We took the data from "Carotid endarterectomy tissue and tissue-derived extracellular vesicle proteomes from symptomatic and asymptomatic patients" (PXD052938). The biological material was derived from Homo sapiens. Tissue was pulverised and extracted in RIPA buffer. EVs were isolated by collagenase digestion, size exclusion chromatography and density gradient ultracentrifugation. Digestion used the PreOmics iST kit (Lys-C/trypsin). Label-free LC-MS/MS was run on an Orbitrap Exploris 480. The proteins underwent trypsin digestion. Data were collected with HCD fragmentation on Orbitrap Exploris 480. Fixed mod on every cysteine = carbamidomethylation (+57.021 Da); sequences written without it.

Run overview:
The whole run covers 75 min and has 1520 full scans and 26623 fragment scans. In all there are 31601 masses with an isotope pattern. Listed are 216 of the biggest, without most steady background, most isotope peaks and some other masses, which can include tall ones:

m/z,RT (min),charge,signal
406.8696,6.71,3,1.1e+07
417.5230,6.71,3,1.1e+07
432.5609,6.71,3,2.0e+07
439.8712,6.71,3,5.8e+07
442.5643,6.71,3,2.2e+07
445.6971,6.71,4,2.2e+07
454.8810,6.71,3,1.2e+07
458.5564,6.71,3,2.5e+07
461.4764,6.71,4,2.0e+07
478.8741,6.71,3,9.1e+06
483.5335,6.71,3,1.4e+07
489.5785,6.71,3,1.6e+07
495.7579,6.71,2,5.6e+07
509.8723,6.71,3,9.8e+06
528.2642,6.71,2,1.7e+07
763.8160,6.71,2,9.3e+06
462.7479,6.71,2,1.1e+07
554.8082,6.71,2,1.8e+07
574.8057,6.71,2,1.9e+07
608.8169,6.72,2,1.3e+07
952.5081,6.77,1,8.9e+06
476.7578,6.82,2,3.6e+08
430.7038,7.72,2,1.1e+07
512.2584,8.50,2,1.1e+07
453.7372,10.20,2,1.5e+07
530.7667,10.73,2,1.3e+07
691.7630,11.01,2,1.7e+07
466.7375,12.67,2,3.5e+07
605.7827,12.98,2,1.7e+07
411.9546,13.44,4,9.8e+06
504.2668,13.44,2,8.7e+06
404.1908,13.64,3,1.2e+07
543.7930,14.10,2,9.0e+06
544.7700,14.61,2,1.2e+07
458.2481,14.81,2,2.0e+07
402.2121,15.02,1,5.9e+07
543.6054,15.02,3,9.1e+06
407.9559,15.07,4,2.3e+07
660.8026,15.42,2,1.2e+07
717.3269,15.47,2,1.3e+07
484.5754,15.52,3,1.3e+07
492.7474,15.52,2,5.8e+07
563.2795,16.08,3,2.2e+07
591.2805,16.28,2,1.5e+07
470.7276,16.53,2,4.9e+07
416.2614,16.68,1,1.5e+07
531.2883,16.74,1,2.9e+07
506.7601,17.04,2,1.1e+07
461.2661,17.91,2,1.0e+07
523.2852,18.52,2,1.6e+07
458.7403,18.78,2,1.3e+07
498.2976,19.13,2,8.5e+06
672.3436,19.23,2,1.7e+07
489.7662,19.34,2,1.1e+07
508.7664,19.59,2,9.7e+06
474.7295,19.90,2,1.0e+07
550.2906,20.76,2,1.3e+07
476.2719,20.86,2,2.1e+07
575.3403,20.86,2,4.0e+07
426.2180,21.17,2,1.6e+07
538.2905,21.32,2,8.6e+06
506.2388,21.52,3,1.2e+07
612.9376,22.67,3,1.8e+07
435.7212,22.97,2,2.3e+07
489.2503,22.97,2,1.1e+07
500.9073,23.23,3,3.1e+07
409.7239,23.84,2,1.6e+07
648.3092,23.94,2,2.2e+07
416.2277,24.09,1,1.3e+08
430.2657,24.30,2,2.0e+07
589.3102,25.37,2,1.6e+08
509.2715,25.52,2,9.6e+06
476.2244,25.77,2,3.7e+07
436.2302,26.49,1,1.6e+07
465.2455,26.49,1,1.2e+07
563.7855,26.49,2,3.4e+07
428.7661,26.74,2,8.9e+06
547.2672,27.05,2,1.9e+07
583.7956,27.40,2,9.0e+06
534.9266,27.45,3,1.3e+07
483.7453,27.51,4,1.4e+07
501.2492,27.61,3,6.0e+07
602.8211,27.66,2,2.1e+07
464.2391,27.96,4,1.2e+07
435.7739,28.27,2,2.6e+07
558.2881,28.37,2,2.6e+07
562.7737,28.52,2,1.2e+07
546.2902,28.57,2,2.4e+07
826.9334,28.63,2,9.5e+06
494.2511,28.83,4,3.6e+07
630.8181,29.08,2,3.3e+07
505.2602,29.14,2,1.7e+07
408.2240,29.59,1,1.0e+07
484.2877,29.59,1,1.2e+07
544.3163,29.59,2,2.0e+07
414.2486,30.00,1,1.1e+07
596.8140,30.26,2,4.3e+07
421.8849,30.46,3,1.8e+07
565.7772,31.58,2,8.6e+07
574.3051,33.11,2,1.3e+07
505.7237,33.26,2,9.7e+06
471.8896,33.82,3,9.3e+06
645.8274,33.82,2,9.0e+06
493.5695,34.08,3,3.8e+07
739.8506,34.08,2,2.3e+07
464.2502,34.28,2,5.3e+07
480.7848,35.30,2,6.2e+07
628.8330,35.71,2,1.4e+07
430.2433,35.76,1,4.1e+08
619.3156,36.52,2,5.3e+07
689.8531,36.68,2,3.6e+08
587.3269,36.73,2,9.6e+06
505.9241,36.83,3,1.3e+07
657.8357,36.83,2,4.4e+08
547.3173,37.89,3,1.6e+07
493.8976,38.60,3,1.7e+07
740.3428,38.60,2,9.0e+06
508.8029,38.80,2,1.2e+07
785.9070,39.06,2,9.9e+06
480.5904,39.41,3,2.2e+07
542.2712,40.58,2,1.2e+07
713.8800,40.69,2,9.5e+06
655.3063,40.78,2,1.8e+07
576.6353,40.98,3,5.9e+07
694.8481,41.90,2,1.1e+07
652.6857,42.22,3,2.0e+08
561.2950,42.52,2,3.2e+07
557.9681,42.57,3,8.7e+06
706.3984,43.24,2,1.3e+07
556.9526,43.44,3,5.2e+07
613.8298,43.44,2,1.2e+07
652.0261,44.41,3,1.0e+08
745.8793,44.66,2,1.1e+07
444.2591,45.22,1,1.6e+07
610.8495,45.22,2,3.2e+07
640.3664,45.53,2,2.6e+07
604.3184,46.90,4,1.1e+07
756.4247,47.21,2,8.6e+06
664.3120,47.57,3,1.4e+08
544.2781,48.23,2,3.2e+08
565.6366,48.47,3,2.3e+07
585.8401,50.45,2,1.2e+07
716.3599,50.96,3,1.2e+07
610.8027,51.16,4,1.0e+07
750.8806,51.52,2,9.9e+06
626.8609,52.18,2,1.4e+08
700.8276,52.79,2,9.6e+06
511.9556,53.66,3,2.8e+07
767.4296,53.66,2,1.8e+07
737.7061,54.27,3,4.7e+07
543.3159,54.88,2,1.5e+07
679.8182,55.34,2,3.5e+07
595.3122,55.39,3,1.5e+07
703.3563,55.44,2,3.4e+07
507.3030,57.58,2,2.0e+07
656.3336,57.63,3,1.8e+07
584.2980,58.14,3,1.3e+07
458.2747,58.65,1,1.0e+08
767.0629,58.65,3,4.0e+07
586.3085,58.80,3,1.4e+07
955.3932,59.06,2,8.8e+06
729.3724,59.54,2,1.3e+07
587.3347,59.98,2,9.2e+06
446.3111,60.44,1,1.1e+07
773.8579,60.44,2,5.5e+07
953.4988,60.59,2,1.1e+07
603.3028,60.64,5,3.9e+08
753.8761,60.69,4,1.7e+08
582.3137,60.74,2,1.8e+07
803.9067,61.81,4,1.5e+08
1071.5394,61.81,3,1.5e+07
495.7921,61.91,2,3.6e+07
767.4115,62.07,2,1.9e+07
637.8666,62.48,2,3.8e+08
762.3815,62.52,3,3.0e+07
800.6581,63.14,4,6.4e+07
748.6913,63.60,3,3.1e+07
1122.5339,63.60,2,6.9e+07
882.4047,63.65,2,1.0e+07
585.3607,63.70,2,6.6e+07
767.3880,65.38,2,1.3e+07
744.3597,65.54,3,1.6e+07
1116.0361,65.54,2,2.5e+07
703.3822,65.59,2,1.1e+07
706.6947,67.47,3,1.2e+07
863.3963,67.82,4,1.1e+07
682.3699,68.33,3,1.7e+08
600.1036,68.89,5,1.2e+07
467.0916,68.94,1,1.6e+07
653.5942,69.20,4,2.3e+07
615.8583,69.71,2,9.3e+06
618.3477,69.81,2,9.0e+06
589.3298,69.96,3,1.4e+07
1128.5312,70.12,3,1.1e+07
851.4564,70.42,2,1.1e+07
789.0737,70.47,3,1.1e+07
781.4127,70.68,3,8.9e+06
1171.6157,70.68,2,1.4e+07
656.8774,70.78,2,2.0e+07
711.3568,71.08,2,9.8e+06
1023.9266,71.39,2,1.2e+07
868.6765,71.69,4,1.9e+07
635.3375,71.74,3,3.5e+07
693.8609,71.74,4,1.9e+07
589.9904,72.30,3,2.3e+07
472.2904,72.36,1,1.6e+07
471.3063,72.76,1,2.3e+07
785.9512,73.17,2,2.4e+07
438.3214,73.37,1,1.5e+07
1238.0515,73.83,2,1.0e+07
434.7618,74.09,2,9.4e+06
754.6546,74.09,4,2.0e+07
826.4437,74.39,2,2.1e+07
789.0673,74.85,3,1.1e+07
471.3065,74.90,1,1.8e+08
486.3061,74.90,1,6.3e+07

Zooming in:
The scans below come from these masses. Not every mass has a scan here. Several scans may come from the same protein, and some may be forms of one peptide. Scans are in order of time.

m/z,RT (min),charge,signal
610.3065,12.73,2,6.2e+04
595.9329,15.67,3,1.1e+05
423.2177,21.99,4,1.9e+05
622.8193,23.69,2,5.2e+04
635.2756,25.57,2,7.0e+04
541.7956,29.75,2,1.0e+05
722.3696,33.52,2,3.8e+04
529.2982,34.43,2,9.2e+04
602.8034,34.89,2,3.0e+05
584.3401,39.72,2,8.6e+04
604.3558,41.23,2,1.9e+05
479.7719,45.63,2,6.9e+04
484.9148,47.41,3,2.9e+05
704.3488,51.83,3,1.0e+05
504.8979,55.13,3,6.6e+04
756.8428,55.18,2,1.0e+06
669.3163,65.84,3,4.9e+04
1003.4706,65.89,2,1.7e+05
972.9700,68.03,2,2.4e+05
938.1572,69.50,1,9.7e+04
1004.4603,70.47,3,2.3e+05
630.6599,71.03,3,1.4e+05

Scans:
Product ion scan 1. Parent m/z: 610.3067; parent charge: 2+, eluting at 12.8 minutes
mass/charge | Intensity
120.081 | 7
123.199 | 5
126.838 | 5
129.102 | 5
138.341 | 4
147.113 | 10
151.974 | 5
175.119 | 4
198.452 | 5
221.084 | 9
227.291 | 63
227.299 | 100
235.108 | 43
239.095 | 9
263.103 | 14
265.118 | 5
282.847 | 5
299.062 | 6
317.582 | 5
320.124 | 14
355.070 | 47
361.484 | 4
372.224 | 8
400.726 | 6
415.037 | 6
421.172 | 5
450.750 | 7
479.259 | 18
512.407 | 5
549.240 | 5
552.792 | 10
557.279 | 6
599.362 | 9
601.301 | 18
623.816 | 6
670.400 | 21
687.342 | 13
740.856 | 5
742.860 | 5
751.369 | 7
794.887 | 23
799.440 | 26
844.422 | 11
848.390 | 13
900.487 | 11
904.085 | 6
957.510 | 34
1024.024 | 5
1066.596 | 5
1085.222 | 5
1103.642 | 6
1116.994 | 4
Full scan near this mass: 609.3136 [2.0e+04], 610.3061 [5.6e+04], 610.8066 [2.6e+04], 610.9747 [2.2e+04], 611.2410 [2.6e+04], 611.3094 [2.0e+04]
Possible identities:
- DFGTEAARPQK, 99%
Marked peaks: 120.081 -> immonium F; 129.102 -> y1-18; 147.113 -> y1; 235.108 -> a2; 263.103 -> b2; 320.124 -> b3; 372.224 -> y3; 421.172 -> b4; 450.750 -> y8^2; 479.259 -> y9^2; 552.792 -> y10^2; 599.362 -> y5; 601.301 -> precursor-18^2; 670.400 -> y6; 799.440 -> y7; 848.390 -> b8; 900.487 -> y8; 957.510 -> y9

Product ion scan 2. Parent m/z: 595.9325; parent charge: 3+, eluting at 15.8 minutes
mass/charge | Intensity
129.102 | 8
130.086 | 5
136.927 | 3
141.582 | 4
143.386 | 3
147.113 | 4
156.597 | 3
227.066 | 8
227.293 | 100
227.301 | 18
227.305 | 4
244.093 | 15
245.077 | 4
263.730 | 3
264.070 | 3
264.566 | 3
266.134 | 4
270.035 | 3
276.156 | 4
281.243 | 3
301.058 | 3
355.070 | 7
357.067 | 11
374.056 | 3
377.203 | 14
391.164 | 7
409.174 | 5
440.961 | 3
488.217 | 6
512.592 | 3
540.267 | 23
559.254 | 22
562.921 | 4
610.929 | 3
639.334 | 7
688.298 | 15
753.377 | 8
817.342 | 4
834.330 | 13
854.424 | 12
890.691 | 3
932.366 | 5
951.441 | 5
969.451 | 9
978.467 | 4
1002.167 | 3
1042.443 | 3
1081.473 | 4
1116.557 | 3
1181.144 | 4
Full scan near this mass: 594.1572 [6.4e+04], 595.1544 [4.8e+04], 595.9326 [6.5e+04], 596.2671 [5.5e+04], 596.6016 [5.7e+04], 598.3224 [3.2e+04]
Possible identities:
- KM(ox)DPAEEDTNVYTEK, 99%
Marked peaks: 129.102 -> y1-18; 130.086 -> y1-17; 147.113 -> y1; 276.156 -> y2; 377.203 -> y3; 391.164 -> b3; 409.174 -> b7^2; 488.217 -> b4; 540.267 -> y4; 559.254 -> b5; 639.334 -> y5; 688.298 -> b6; 753.377 -> y6; 817.342 -> b7; 854.424 -> y7; 932.366 -> b8; 951.441 -> y8-18; 969.451 -> y8; 1081.473 -> y9-17

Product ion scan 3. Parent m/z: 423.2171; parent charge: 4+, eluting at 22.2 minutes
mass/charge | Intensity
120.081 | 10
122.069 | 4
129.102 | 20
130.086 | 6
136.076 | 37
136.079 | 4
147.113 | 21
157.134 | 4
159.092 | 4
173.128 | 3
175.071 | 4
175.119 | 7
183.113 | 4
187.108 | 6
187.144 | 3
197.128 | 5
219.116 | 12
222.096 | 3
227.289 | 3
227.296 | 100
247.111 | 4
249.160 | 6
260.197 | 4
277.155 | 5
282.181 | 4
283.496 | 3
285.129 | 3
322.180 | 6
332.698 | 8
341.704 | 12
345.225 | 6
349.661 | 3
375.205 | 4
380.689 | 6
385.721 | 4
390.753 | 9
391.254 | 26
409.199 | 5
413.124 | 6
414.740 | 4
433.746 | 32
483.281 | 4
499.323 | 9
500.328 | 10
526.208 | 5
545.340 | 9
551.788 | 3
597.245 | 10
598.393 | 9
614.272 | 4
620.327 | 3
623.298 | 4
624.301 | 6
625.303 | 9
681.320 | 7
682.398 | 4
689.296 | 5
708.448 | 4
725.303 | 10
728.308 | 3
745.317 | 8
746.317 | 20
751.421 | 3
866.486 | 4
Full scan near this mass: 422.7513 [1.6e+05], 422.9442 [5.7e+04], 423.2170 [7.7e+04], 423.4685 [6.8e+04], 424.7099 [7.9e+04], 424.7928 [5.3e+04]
Possible identities:
- DCHLAQVPSHTVVAR, 99%
Marked peaks: 175.119 -> y1; 332.698 -> y6-18^2; 341.704 -> y6^2; 345.225 -> y3; 413.124 -> b3; 433.746 -> y8^2; 483.281 -> y9^2; 526.208 -> b4; 545.340 -> y5; 597.245 -> b5; 682.398 -> y6; 725.303 -> b6; 751.421 -> y7-18; 866.486 -> y8

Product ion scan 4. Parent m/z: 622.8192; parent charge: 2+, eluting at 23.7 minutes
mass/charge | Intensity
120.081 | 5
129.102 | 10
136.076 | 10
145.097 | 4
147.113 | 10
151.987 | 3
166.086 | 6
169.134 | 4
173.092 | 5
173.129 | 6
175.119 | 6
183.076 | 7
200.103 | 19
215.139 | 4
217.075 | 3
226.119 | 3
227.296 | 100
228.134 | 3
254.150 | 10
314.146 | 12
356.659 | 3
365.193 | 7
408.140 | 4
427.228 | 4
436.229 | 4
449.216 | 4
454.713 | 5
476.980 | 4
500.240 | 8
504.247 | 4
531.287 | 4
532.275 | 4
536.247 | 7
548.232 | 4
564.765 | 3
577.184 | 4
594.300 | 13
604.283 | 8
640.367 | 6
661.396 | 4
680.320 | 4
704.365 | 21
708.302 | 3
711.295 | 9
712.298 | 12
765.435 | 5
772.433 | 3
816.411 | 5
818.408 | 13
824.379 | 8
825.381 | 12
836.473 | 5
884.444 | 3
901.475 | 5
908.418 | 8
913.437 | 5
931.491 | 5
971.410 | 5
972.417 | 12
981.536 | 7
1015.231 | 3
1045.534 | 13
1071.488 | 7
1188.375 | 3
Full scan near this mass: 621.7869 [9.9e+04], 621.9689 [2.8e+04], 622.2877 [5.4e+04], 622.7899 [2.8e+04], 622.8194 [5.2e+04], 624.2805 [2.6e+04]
Possible identities:
- AQNLNPM(ox)VDVK, 99%
Marked peaks: 129.102 -> y1-18; 147.113 -> y1; 183.076 -> b2-17; 200.103 -> b2; 314.146 -> b3; 427.228 -> b4; 640.367 -> y6-64; 704.365 -> y6; 818.408 -> y7; 931.491 -> y8; 981.536 -> y9-64; 1045.534 -> y9
Further peaks fit a co-eluting peptide: ATVM(ox)LYDDGNK [z=2] - 173.092 -> b2; 548.232 -> y5; 711.295 -> y6; 824.379 -> y7; 971.410 -> y8

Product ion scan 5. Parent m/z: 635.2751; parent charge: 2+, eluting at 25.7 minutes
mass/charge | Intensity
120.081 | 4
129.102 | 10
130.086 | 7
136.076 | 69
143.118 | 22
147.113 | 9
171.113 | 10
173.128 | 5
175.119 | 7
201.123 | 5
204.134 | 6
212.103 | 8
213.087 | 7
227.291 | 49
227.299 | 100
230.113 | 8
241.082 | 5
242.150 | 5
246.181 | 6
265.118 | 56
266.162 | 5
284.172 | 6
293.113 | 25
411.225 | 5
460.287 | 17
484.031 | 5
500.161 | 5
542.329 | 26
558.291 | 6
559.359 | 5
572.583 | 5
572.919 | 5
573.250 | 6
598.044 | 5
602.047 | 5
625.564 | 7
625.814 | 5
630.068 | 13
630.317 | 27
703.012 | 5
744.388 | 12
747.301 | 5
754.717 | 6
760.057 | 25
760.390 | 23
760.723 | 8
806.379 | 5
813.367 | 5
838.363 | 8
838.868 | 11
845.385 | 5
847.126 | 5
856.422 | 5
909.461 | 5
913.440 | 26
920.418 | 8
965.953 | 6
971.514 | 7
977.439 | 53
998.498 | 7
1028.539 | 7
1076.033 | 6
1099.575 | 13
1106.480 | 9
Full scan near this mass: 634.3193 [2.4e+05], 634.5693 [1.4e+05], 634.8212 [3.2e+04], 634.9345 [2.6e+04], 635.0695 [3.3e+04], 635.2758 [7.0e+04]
Possible identities:
- YEGGGTM(ox)FTYK, 99%
Marked peaks: 120.081 -> immonium F; 129.102 -> y1-18; 130.086 -> y1-17; 136.076 -> immonium Y; 147.113 -> y1; 265.118 -> a2; 293.113 -> b2; 411.225 -> y3; 558.291 -> y4; 806.379 -> y6; 845.385 -> y7-18; 856.422 -> y8-64; 913.440 -> y9-64; 920.418 -> y8; 977.439 -> y9; 1106.480 -> y10

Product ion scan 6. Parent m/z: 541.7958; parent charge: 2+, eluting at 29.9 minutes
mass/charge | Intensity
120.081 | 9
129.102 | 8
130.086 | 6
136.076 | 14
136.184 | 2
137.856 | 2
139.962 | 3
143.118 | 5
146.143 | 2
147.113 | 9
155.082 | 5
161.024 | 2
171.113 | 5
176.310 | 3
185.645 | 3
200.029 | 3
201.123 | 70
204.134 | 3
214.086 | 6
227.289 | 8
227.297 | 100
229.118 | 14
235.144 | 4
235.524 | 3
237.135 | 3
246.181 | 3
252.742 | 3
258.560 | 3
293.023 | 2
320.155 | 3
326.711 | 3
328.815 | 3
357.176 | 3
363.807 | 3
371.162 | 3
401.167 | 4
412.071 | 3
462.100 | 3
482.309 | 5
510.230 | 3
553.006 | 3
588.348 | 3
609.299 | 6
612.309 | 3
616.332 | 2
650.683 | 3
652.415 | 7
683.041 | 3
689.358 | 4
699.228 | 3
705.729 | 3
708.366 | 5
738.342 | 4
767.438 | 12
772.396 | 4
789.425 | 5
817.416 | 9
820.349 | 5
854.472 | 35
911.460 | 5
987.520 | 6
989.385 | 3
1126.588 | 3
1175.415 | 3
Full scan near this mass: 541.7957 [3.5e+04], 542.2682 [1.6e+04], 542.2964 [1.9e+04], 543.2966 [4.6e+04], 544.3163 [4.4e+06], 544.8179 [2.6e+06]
Possible identities:
- DLSDGIHVVK, 99%
Marked peaks: 129.102 -> y1-18; 130.086 -> y1-17; 147.113 -> y1; 201.123 -> a2; 229.118 -> b2; 246.181 -> y2; 326.711 -> y6^2; 482.309 -> y4; 652.415 -> y6; 738.342 -> b7; 767.438 -> y7; 854.472 -> y8

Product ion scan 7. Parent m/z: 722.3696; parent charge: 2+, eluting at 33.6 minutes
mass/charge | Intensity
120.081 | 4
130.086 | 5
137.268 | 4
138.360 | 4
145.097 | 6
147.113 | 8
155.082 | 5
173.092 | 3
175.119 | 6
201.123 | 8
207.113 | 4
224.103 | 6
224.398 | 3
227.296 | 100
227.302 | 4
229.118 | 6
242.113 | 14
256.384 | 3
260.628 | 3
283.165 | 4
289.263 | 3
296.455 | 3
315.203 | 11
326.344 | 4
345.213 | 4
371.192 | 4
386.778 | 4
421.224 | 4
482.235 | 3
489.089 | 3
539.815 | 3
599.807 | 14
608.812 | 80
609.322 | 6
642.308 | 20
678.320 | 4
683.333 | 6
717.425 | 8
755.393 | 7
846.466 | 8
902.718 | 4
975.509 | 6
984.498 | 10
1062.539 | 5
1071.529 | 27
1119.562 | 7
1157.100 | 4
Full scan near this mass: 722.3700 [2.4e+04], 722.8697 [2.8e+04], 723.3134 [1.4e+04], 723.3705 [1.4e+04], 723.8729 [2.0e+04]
Possible identities:
- ATSISTQLPDDPAK, 99%
Marked peaks: 130.086 -> y1-17; 145.097 -> a2; 147.113 -> y1; 155.082 -> b2-18; 173.092 -> b2; 201.123 -> y2-17; 242.113 -> b3-18; 315.203 -> y3; 642.308 -> y6; 755.393 -> y7; 984.498 -> y9; 1071.529 -> y10
Further peaks fit a co-eluting peptide: LDPGSEETQTLVR [z=2] - 175.119 -> y1; 229.118 -> b2; 717.425 -> y6; 846.466 -> y7; 975.509 -> y8; 1062.539 -> y9; 1119.562 -> y10

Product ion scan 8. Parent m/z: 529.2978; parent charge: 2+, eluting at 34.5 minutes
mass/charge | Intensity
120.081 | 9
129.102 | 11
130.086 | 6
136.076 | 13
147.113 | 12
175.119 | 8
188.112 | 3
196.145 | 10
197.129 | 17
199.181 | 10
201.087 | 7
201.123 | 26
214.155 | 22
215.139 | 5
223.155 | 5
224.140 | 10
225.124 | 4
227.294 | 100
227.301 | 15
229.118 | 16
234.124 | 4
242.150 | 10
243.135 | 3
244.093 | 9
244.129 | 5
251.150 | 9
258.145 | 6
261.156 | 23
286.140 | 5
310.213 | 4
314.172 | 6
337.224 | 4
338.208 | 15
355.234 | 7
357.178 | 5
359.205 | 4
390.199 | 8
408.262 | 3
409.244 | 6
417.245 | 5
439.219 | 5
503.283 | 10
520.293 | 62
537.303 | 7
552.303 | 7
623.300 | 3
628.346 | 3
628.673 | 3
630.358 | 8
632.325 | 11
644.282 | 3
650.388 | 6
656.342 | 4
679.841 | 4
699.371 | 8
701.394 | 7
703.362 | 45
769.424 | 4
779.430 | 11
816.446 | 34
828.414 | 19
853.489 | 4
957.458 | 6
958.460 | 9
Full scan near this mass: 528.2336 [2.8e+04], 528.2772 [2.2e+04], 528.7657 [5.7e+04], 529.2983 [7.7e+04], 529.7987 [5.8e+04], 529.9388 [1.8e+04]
Possible identities:
- QLIAELENK, 99%
Marked peaks: 129.102 -> y1-18; 130.086 -> y1-17; 147.113 -> y1; 201.087 -> int. AE; 214.155 -> a2; 215.139 -> int. EL-28; 224.140 -> b2-18; 225.124 -> b2-17; 242.150 -> b2; 243.135 -> int. EL; 244.093 -> int. EN; 244.129 -> y2-17; 261.156 -> y2; 314.172 -> int. IAE; 337.224 -> b3-18; 338.208 -> b3-17; 355.234 -> b3; 357.178 -> int. LEN; 390.199 -> y3; 408.262 -> b4-18; 409.244 -> b4-17; 503.283 -> y4; 520.293 -> precursor-18^2; 537.303 -> b5-18; 632.325 -> y5; 650.388 -> b6-18; 703.362 -> y6; 779.430 -> b7-18; 816.446 -> y7
Further peaks fit a co-eluting peptide: VEEFLYEK [z=2] - 229.118 -> b2; 439.219 -> y3; 552.303 -> y4; 699.371 -> y5; 828.414 -> y6; 957.458 -> y7

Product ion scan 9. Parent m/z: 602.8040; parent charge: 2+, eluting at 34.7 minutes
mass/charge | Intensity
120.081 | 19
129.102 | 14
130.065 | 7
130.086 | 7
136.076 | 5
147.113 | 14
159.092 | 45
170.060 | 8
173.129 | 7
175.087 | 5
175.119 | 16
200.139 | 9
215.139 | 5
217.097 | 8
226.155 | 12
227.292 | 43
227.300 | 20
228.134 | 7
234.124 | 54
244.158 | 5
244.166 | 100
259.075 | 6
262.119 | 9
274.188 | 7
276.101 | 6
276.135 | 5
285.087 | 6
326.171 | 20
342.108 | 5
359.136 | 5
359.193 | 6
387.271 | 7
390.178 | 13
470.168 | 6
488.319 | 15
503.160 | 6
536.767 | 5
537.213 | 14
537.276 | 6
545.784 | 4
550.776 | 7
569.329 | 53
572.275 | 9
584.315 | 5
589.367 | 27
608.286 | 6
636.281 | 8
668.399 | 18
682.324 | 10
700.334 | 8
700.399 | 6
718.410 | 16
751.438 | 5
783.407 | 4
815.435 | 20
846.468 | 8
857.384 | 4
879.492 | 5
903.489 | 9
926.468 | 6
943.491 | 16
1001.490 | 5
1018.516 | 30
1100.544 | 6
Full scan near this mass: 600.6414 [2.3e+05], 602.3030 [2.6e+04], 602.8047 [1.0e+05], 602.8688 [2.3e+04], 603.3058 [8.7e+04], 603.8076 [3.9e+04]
Possible identities: unidentified

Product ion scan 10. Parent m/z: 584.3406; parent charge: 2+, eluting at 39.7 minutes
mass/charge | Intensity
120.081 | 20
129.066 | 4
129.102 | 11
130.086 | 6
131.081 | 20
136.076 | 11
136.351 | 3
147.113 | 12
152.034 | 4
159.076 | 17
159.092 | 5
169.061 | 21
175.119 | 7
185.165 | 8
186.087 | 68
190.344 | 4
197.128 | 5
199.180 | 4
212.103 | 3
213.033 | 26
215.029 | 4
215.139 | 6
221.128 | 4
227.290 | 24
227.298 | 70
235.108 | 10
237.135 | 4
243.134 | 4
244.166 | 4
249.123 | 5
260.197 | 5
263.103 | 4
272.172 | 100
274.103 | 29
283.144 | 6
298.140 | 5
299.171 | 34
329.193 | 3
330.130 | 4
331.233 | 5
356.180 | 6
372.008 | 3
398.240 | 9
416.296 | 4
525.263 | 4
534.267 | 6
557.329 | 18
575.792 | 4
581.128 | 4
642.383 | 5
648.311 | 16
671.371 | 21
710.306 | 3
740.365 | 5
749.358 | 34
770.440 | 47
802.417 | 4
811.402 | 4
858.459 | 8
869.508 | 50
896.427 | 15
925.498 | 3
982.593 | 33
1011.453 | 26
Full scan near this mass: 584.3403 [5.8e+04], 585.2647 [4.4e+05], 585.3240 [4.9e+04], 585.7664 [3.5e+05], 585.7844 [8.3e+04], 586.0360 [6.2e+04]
Possible identities:
- GQLVVNPEALK, 99%
Marked peaks: 129.102 -> y1-18; 130.086 -> y1-17; 147.113 -> y1; 169.061 -> b2-17; 186.087 -> b2; 260.197 -> y2; 298.140 -> int. PEA; 299.171 -> b3; 331.233 -> y3; 398.240 -> b4; 557.329 -> y5; 671.371 -> y6; 770.440 -> y7; 869.508 -> y8; 982.593 -> y9
Further peaks fit a co-eluting peptide: SADFTNFDPR [z=2] - 159.076 -> b2; 175.119 -> y1; 272.172 -> y2; 274.103 -> b3; 534.267 -> y4; 648.311 -> y5; 749.358 -> y6; 896.427 -> y7; 1011.453 -> y8

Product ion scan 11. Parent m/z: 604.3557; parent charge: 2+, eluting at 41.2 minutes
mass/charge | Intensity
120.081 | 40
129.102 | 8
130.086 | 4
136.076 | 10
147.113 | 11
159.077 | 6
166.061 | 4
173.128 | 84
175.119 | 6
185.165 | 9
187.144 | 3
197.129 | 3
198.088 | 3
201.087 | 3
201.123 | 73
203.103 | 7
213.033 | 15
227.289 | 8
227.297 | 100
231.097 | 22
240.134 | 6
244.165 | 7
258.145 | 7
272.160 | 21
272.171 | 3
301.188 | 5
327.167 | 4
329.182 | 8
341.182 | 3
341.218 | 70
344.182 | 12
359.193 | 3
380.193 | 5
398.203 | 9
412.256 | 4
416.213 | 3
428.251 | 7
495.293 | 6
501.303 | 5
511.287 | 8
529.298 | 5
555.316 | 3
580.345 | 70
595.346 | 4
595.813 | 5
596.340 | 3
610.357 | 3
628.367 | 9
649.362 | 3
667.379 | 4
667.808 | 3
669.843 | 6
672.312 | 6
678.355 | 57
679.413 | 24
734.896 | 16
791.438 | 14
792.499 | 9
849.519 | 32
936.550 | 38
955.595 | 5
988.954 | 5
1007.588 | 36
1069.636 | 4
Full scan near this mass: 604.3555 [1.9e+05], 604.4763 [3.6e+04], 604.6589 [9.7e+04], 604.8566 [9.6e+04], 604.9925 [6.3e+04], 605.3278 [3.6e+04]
Possible identities:
- SLASGLVPAAPPK, 99%
Marked peaks: 129.102 -> y1-18; 130.086 -> y1-17; 147.113 -> y1; 159.077 -> int. AS; 173.128 -> a2; 197.129 -> int. VP; 201.123 -> b2; 240.134 -> int. PAA; 244.165 -> y2; 258.145 -> int. SGL; 272.160 -> b3; 329.182 -> int. LASG; 341.182 -> b4-18; 341.218 -> y3; 359.193 -> b4; 398.203 -> b5-18; 412.256 -> y4; 416.213 -> b5; 495.293 -> y11-18^2; 501.303 -> a6; 511.287 -> b6-18; 529.298 -> b6; 580.345 -> y6; 595.346 -> precursor-18^2; 610.357 -> b7-18; 628.367 -> b7; 679.413 -> y7; 792.499 -> y8; 849.519 -> y9; 936.550 -> y10; 1007.588 -> y11

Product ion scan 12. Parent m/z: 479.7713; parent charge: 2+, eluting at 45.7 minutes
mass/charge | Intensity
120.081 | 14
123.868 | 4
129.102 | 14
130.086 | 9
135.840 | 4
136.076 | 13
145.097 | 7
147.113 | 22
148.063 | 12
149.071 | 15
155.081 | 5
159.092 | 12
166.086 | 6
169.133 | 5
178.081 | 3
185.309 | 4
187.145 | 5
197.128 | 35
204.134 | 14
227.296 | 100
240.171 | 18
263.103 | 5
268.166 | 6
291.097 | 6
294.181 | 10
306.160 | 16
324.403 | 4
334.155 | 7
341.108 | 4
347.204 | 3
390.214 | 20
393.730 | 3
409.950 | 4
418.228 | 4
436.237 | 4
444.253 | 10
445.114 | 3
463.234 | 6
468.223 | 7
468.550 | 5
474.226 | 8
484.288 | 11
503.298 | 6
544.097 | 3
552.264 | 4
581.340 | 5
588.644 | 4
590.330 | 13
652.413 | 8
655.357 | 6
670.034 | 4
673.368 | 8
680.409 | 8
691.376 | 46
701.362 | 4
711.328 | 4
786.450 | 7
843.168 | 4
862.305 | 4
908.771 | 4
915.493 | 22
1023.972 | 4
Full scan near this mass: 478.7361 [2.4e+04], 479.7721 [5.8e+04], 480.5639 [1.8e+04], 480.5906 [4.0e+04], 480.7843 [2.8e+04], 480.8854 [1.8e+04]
Possible identities:
- ATIT(-h2o)SLWGK, 60%
- AT(-h2o)ITSLWGK, 25%
The fragments leave the site open.
Marked peaks (top candidate): 129.102 -> y1-18; 130.086 -> y1-17; 145.097 -> a2; 147.113 -> y1; 155.081 -> b2-18; 159.092 -> immonium W; 204.134 -> y2; 268.166 -> b3-18; 390.214 -> y3; 393.730 -> y7^2; 444.253 -> y8^2; 503.298 -> y4; 590.330 -> y5; 655.357 -> y6-18; 673.368 -> y6; 786.450 -> y7

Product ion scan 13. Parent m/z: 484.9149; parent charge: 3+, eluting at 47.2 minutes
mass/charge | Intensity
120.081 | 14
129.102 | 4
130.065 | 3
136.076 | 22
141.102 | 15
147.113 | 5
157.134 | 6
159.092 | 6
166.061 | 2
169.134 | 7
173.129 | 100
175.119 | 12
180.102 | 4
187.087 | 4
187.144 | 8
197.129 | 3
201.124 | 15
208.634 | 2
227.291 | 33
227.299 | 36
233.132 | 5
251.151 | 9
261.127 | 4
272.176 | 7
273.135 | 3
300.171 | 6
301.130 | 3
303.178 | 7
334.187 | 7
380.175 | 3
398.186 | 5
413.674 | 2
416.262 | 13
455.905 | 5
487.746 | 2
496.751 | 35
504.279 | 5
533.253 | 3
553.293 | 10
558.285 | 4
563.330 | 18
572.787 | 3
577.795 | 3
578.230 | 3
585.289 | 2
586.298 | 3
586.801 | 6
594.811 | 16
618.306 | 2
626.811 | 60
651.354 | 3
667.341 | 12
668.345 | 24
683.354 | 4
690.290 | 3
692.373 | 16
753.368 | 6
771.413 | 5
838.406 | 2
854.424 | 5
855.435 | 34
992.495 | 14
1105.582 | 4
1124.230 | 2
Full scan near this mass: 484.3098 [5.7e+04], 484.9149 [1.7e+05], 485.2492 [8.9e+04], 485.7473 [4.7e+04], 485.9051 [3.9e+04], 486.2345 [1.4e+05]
Possible identities:
- SLM(ox)LHYEFLQR, 99%
Marked peaks: 120.081 -> immonium F; 136.076 -> immonium Y; 173.129 -> a2; 175.119 -> y1; 201.124 -> b2; 208.634 -> y3^2; 233.132 -> int. LM(ox)-28; 251.151 -> int. LH; 261.127 -> int. LM(ox); 273.135 -> int. HY-28; 301.130 -> int. HY; 303.178 -> y2; 398.186 -> int. M(ox)LH; 416.262 -> y3; 455.905 -> y10^3; 487.746 -> y7-18^2; 496.751 -> y7^2; 553.293 -> y8^2; 563.330 -> y4; 594.811 -> y9-64^2; 626.811 -> y9^2; 651.354 -> y10-64^2; 683.354 -> y10^2; 692.373 -> y5; 838.406 -> y6-17; 855.435 -> y6; 992.495 -> y7; 1105.582 -> y8

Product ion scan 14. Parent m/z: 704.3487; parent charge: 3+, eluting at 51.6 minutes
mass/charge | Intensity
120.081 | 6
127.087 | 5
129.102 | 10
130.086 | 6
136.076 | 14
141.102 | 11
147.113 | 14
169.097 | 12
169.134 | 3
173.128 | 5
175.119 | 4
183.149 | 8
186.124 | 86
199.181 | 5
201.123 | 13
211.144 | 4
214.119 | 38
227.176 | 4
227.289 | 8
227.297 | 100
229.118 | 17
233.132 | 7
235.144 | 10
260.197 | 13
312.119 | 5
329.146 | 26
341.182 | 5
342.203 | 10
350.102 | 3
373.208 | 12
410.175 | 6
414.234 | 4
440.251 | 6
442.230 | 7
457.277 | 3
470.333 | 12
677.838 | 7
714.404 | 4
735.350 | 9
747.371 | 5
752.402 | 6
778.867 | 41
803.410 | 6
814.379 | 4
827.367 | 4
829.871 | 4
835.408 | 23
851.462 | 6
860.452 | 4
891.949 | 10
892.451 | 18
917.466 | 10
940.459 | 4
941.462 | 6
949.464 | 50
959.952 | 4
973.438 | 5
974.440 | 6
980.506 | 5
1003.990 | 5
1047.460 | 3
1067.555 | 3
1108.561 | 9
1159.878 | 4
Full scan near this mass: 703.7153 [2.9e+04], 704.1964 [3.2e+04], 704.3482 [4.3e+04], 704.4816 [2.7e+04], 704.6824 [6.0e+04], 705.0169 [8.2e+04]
Possible identities:
- NVDLLSDM(ox)VQEHDEPILK, 99%
Marked peaks: 129.102 -> y1-18; 130.086 -> y1-17; 147.113 -> y1; 173.128 -> int. LS-28; 183.149 -> int. PI-28; 186.124 -> a2; 199.181 -> int. LL-28; 201.123 -> int. LS; 211.144 -> int. PI; 214.119 -> b2; 227.176 -> int. LL; 229.118 -> int. DL; 260.197 -> y2; 312.119 -> b3-17; 329.146 -> b3; 342.203 -> int. DLL; 350.102 -> int. SDM(ox); 414.234 -> a4; 442.230 -> b4; 470.333 -> y4; 677.838 -> y11^2; 714.404 -> y6; 735.350 -> y12^2; 778.867 -> y13^2; 803.410 -> y14-64^2; 835.408 -> y14^2; 851.462 -> y7; 891.949 -> y15^2; 892.451 -> y15^2 M+1; 917.466 -> y16-64^2; 940.459 -> y16-18^2; 949.464 -> y16^2; 980.506 -> y8; 1108.561 -> y9

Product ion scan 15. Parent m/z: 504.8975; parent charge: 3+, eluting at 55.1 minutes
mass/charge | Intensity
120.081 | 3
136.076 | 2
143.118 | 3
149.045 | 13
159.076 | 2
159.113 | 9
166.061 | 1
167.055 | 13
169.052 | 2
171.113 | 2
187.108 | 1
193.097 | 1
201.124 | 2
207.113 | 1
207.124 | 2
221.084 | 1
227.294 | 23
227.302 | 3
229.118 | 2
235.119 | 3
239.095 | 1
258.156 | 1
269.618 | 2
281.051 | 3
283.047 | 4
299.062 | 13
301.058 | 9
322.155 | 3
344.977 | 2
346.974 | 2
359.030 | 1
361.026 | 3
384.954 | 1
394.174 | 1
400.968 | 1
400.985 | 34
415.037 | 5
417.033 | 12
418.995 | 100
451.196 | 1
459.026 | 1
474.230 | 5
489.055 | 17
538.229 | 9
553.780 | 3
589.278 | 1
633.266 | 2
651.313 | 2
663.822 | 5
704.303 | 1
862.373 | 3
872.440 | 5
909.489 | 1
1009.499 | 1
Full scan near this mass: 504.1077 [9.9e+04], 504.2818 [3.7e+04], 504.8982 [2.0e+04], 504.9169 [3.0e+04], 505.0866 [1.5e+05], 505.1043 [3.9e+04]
Possible identities:
- APSWFDTGLSEM(ox)R, 90%
Marked peaks: 120.081 -> immonium F; 258.156 -> y2-64; 269.618 -> y4^2; 322.155 -> y2; 451.196 -> y3; 474.230 -> y4-64; 538.229 -> y4; 589.278 -> b5; 651.313 -> y5; 704.303 -> b6; 862.373 -> b8

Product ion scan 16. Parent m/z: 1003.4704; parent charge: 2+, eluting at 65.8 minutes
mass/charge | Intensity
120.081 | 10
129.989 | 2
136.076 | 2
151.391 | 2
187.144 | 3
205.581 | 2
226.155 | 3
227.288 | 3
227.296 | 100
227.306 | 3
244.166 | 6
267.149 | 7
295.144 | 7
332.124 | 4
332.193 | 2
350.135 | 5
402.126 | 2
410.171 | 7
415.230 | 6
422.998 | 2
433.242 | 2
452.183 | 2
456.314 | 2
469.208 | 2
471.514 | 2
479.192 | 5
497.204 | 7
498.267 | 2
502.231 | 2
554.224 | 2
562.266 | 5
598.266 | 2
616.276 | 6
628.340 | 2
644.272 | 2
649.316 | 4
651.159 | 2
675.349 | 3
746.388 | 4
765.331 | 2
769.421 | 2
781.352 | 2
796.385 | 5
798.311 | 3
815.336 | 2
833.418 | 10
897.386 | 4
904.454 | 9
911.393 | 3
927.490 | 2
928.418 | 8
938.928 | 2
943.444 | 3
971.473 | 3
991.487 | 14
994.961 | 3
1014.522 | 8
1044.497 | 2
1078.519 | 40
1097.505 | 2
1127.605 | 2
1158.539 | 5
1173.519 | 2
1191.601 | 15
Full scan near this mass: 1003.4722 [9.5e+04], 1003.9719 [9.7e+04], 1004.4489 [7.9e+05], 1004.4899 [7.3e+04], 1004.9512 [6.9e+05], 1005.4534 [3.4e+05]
Possible identities:
- FFDSFGNLSSASAIM(ox)GNPK, 99%
Marked peaks: 120.081 -> immonium F; 226.155 -> y2-18; 244.166 -> y2; 267.149 -> a2; 295.144 -> b2; 332.124 -> int. FDS-18; 350.135 -> int. FDS; 410.171 -> b3; 415.230 -> y4; 469.208 -> a4; 479.192 -> b4-18; 497.204 -> b4; 498.267 -> y5-64; 562.266 -> y5; 616.276 -> a5; 644.272 -> b5; 675.349 -> y6; 746.388 -> y7; 769.421 -> y8-64; 798.311 -> b7-17; 815.336 -> b7; 833.418 -> y8; 904.454 -> y9; 911.393 -> b8-17; 927.490 -> y10-64; 928.418 -> b8; 971.473 -> precursor-64^2; 991.487 -> y10; 994.961 -> precursor-17^2; 1014.522 -> y11-64; 1078.519 -> y11; 1127.605 -> y12-64; 1173.519 -> b11; 1191.601 -> y12

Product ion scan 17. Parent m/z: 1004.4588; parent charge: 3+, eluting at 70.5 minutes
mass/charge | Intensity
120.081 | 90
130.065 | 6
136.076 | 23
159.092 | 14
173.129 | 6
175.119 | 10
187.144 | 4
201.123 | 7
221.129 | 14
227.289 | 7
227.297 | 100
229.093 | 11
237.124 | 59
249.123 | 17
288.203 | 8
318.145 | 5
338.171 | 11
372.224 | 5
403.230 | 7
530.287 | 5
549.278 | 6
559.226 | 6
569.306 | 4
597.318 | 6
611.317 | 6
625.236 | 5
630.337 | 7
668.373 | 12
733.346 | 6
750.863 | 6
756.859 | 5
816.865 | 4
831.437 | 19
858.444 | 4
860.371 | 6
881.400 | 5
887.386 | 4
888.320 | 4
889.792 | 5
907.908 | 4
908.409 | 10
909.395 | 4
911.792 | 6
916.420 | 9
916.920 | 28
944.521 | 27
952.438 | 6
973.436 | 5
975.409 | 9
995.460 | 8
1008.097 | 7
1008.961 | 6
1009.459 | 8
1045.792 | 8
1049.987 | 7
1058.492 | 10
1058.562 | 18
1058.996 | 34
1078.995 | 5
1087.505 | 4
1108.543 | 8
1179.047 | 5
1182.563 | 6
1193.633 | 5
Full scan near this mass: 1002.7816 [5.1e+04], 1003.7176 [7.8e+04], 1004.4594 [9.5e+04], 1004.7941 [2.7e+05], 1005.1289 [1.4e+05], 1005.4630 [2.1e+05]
Possible identities:
- ISPDRVYINYYDM(ox)NAANVGWNNSTFA, 90%
Marked peaks: 120.081 -> immonium F; 136.076 -> immonium Y; 159.092 -> immonium W; 173.129 -> a2; 201.123 -> b2; 221.129 -> int. TF-28; 229.093 -> int. NN; 237.124 -> y2; 249.123 -> int. TF; 338.171 -> y3; 569.306 -> b5; 611.317 -> b10^2; 668.373 -> b6; 831.437 -> b7; 907.908 -> b15-17^2; 916.420 -> b15^2; 944.521 -> b8; 995.460 -> y9; 1008.961 -> b17^2; 1009.459 -> b17^2 M+1; 1049.987 -> b18-17^2; 1058.492 -> b18^2; 1058.562 -> b9

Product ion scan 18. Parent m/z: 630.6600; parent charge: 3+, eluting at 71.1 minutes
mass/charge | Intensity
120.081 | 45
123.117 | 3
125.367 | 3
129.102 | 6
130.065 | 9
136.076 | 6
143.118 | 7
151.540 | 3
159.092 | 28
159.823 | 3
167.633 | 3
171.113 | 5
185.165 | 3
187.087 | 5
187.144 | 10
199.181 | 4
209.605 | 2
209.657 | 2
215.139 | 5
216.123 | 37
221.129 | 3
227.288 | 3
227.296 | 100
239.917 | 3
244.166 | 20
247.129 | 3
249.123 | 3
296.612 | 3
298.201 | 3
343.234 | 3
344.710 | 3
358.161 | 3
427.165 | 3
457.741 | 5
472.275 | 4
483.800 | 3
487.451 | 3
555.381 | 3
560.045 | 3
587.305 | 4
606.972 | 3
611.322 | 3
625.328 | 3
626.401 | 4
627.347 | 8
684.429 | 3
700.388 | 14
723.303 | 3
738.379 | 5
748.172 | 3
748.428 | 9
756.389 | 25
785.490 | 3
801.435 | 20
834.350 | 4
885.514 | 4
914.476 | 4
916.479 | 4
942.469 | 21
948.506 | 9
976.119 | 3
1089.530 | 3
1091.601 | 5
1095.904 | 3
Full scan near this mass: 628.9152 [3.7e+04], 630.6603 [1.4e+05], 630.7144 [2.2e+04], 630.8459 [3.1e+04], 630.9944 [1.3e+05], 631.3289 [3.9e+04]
Possible identities:
- ERLLDEWFTLDEVPK, 99%
Marked peaks: 120.081 -> immonium F; 129.102 -> y1-18; 159.092 -> immonium W; 244.166 -> y2; 343.234 -> y3; 358.161 -> int. LDE; 472.275 -> y4; 587.305 -> y5; 627.347 -> b5; 700.388 -> y6; 738.379 -> b6-18; 756.389 -> b6; 801.435 -> y7; 914.476 -> a7; 942.469 -> b7; 948.506 -> y8; 1089.530 -> b8

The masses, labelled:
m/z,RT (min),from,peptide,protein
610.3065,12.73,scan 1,DFGTEAARPQK,SOST
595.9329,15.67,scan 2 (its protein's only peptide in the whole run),KM(ox)DPAEEDTNVYTEK,SDC2 (rests on one peptide)
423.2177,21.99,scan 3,DCHLAQVPSHTVVAR,TF
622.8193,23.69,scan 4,AQNLNPM(ox)VDVK,SAE1
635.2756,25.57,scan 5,YEGGGTM(ox)FTYK,THSD4
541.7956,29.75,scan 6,DLSDGIHVVK,CKAP4
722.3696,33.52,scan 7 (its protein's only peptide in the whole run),ATSISTQLPDDPAK,DCTN4 (rests on one peptide)
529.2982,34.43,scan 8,QLIAELENK,DTNA (or a close relative)
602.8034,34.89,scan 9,not assigned,-
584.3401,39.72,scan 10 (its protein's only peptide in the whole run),GQLVVNPEALK,GBP2 (rests on one peptide)
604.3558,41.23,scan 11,SLASGLVPAAPPK,MAP4
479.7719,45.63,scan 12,ATIT(-h2o)SLWGK (site uncertain),HBG2 (or a close relative)
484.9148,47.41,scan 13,SLM(ox)LHYEFLQR,C8B
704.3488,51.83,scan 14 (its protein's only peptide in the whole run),NVDLLSDM(ox)VQEHDEPILK,NAP1L1 (rests on one peptide)
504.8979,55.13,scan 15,APSWFDTGLSEM(ox)R,CRYAB
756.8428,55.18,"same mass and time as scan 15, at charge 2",APSWFDTGLSEM(ox)R,CRYAB
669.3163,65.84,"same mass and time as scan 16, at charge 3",FFDSFGNLSSASAIM(ox)GNPK,HBG2 (or a close relative)
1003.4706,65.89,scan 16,FFDSFGNLSSASAIM(ox)GNPK,HBG2 (or a close relative)
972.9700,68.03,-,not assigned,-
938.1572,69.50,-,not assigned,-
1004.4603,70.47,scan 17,ISPDRVYINYYDM(ox)NAANVGWNNSTFA,MIF
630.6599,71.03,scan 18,ERLLDEWFTLDEVPK,ESYT2

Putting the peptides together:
- Scans 12 and 16: 2 peptides of Hemoglobin subunit gamma-2 (HBG2, P69892). These scans cover residues 10-18 and 42-60 of its 147 residues. Each could also come from a close relative.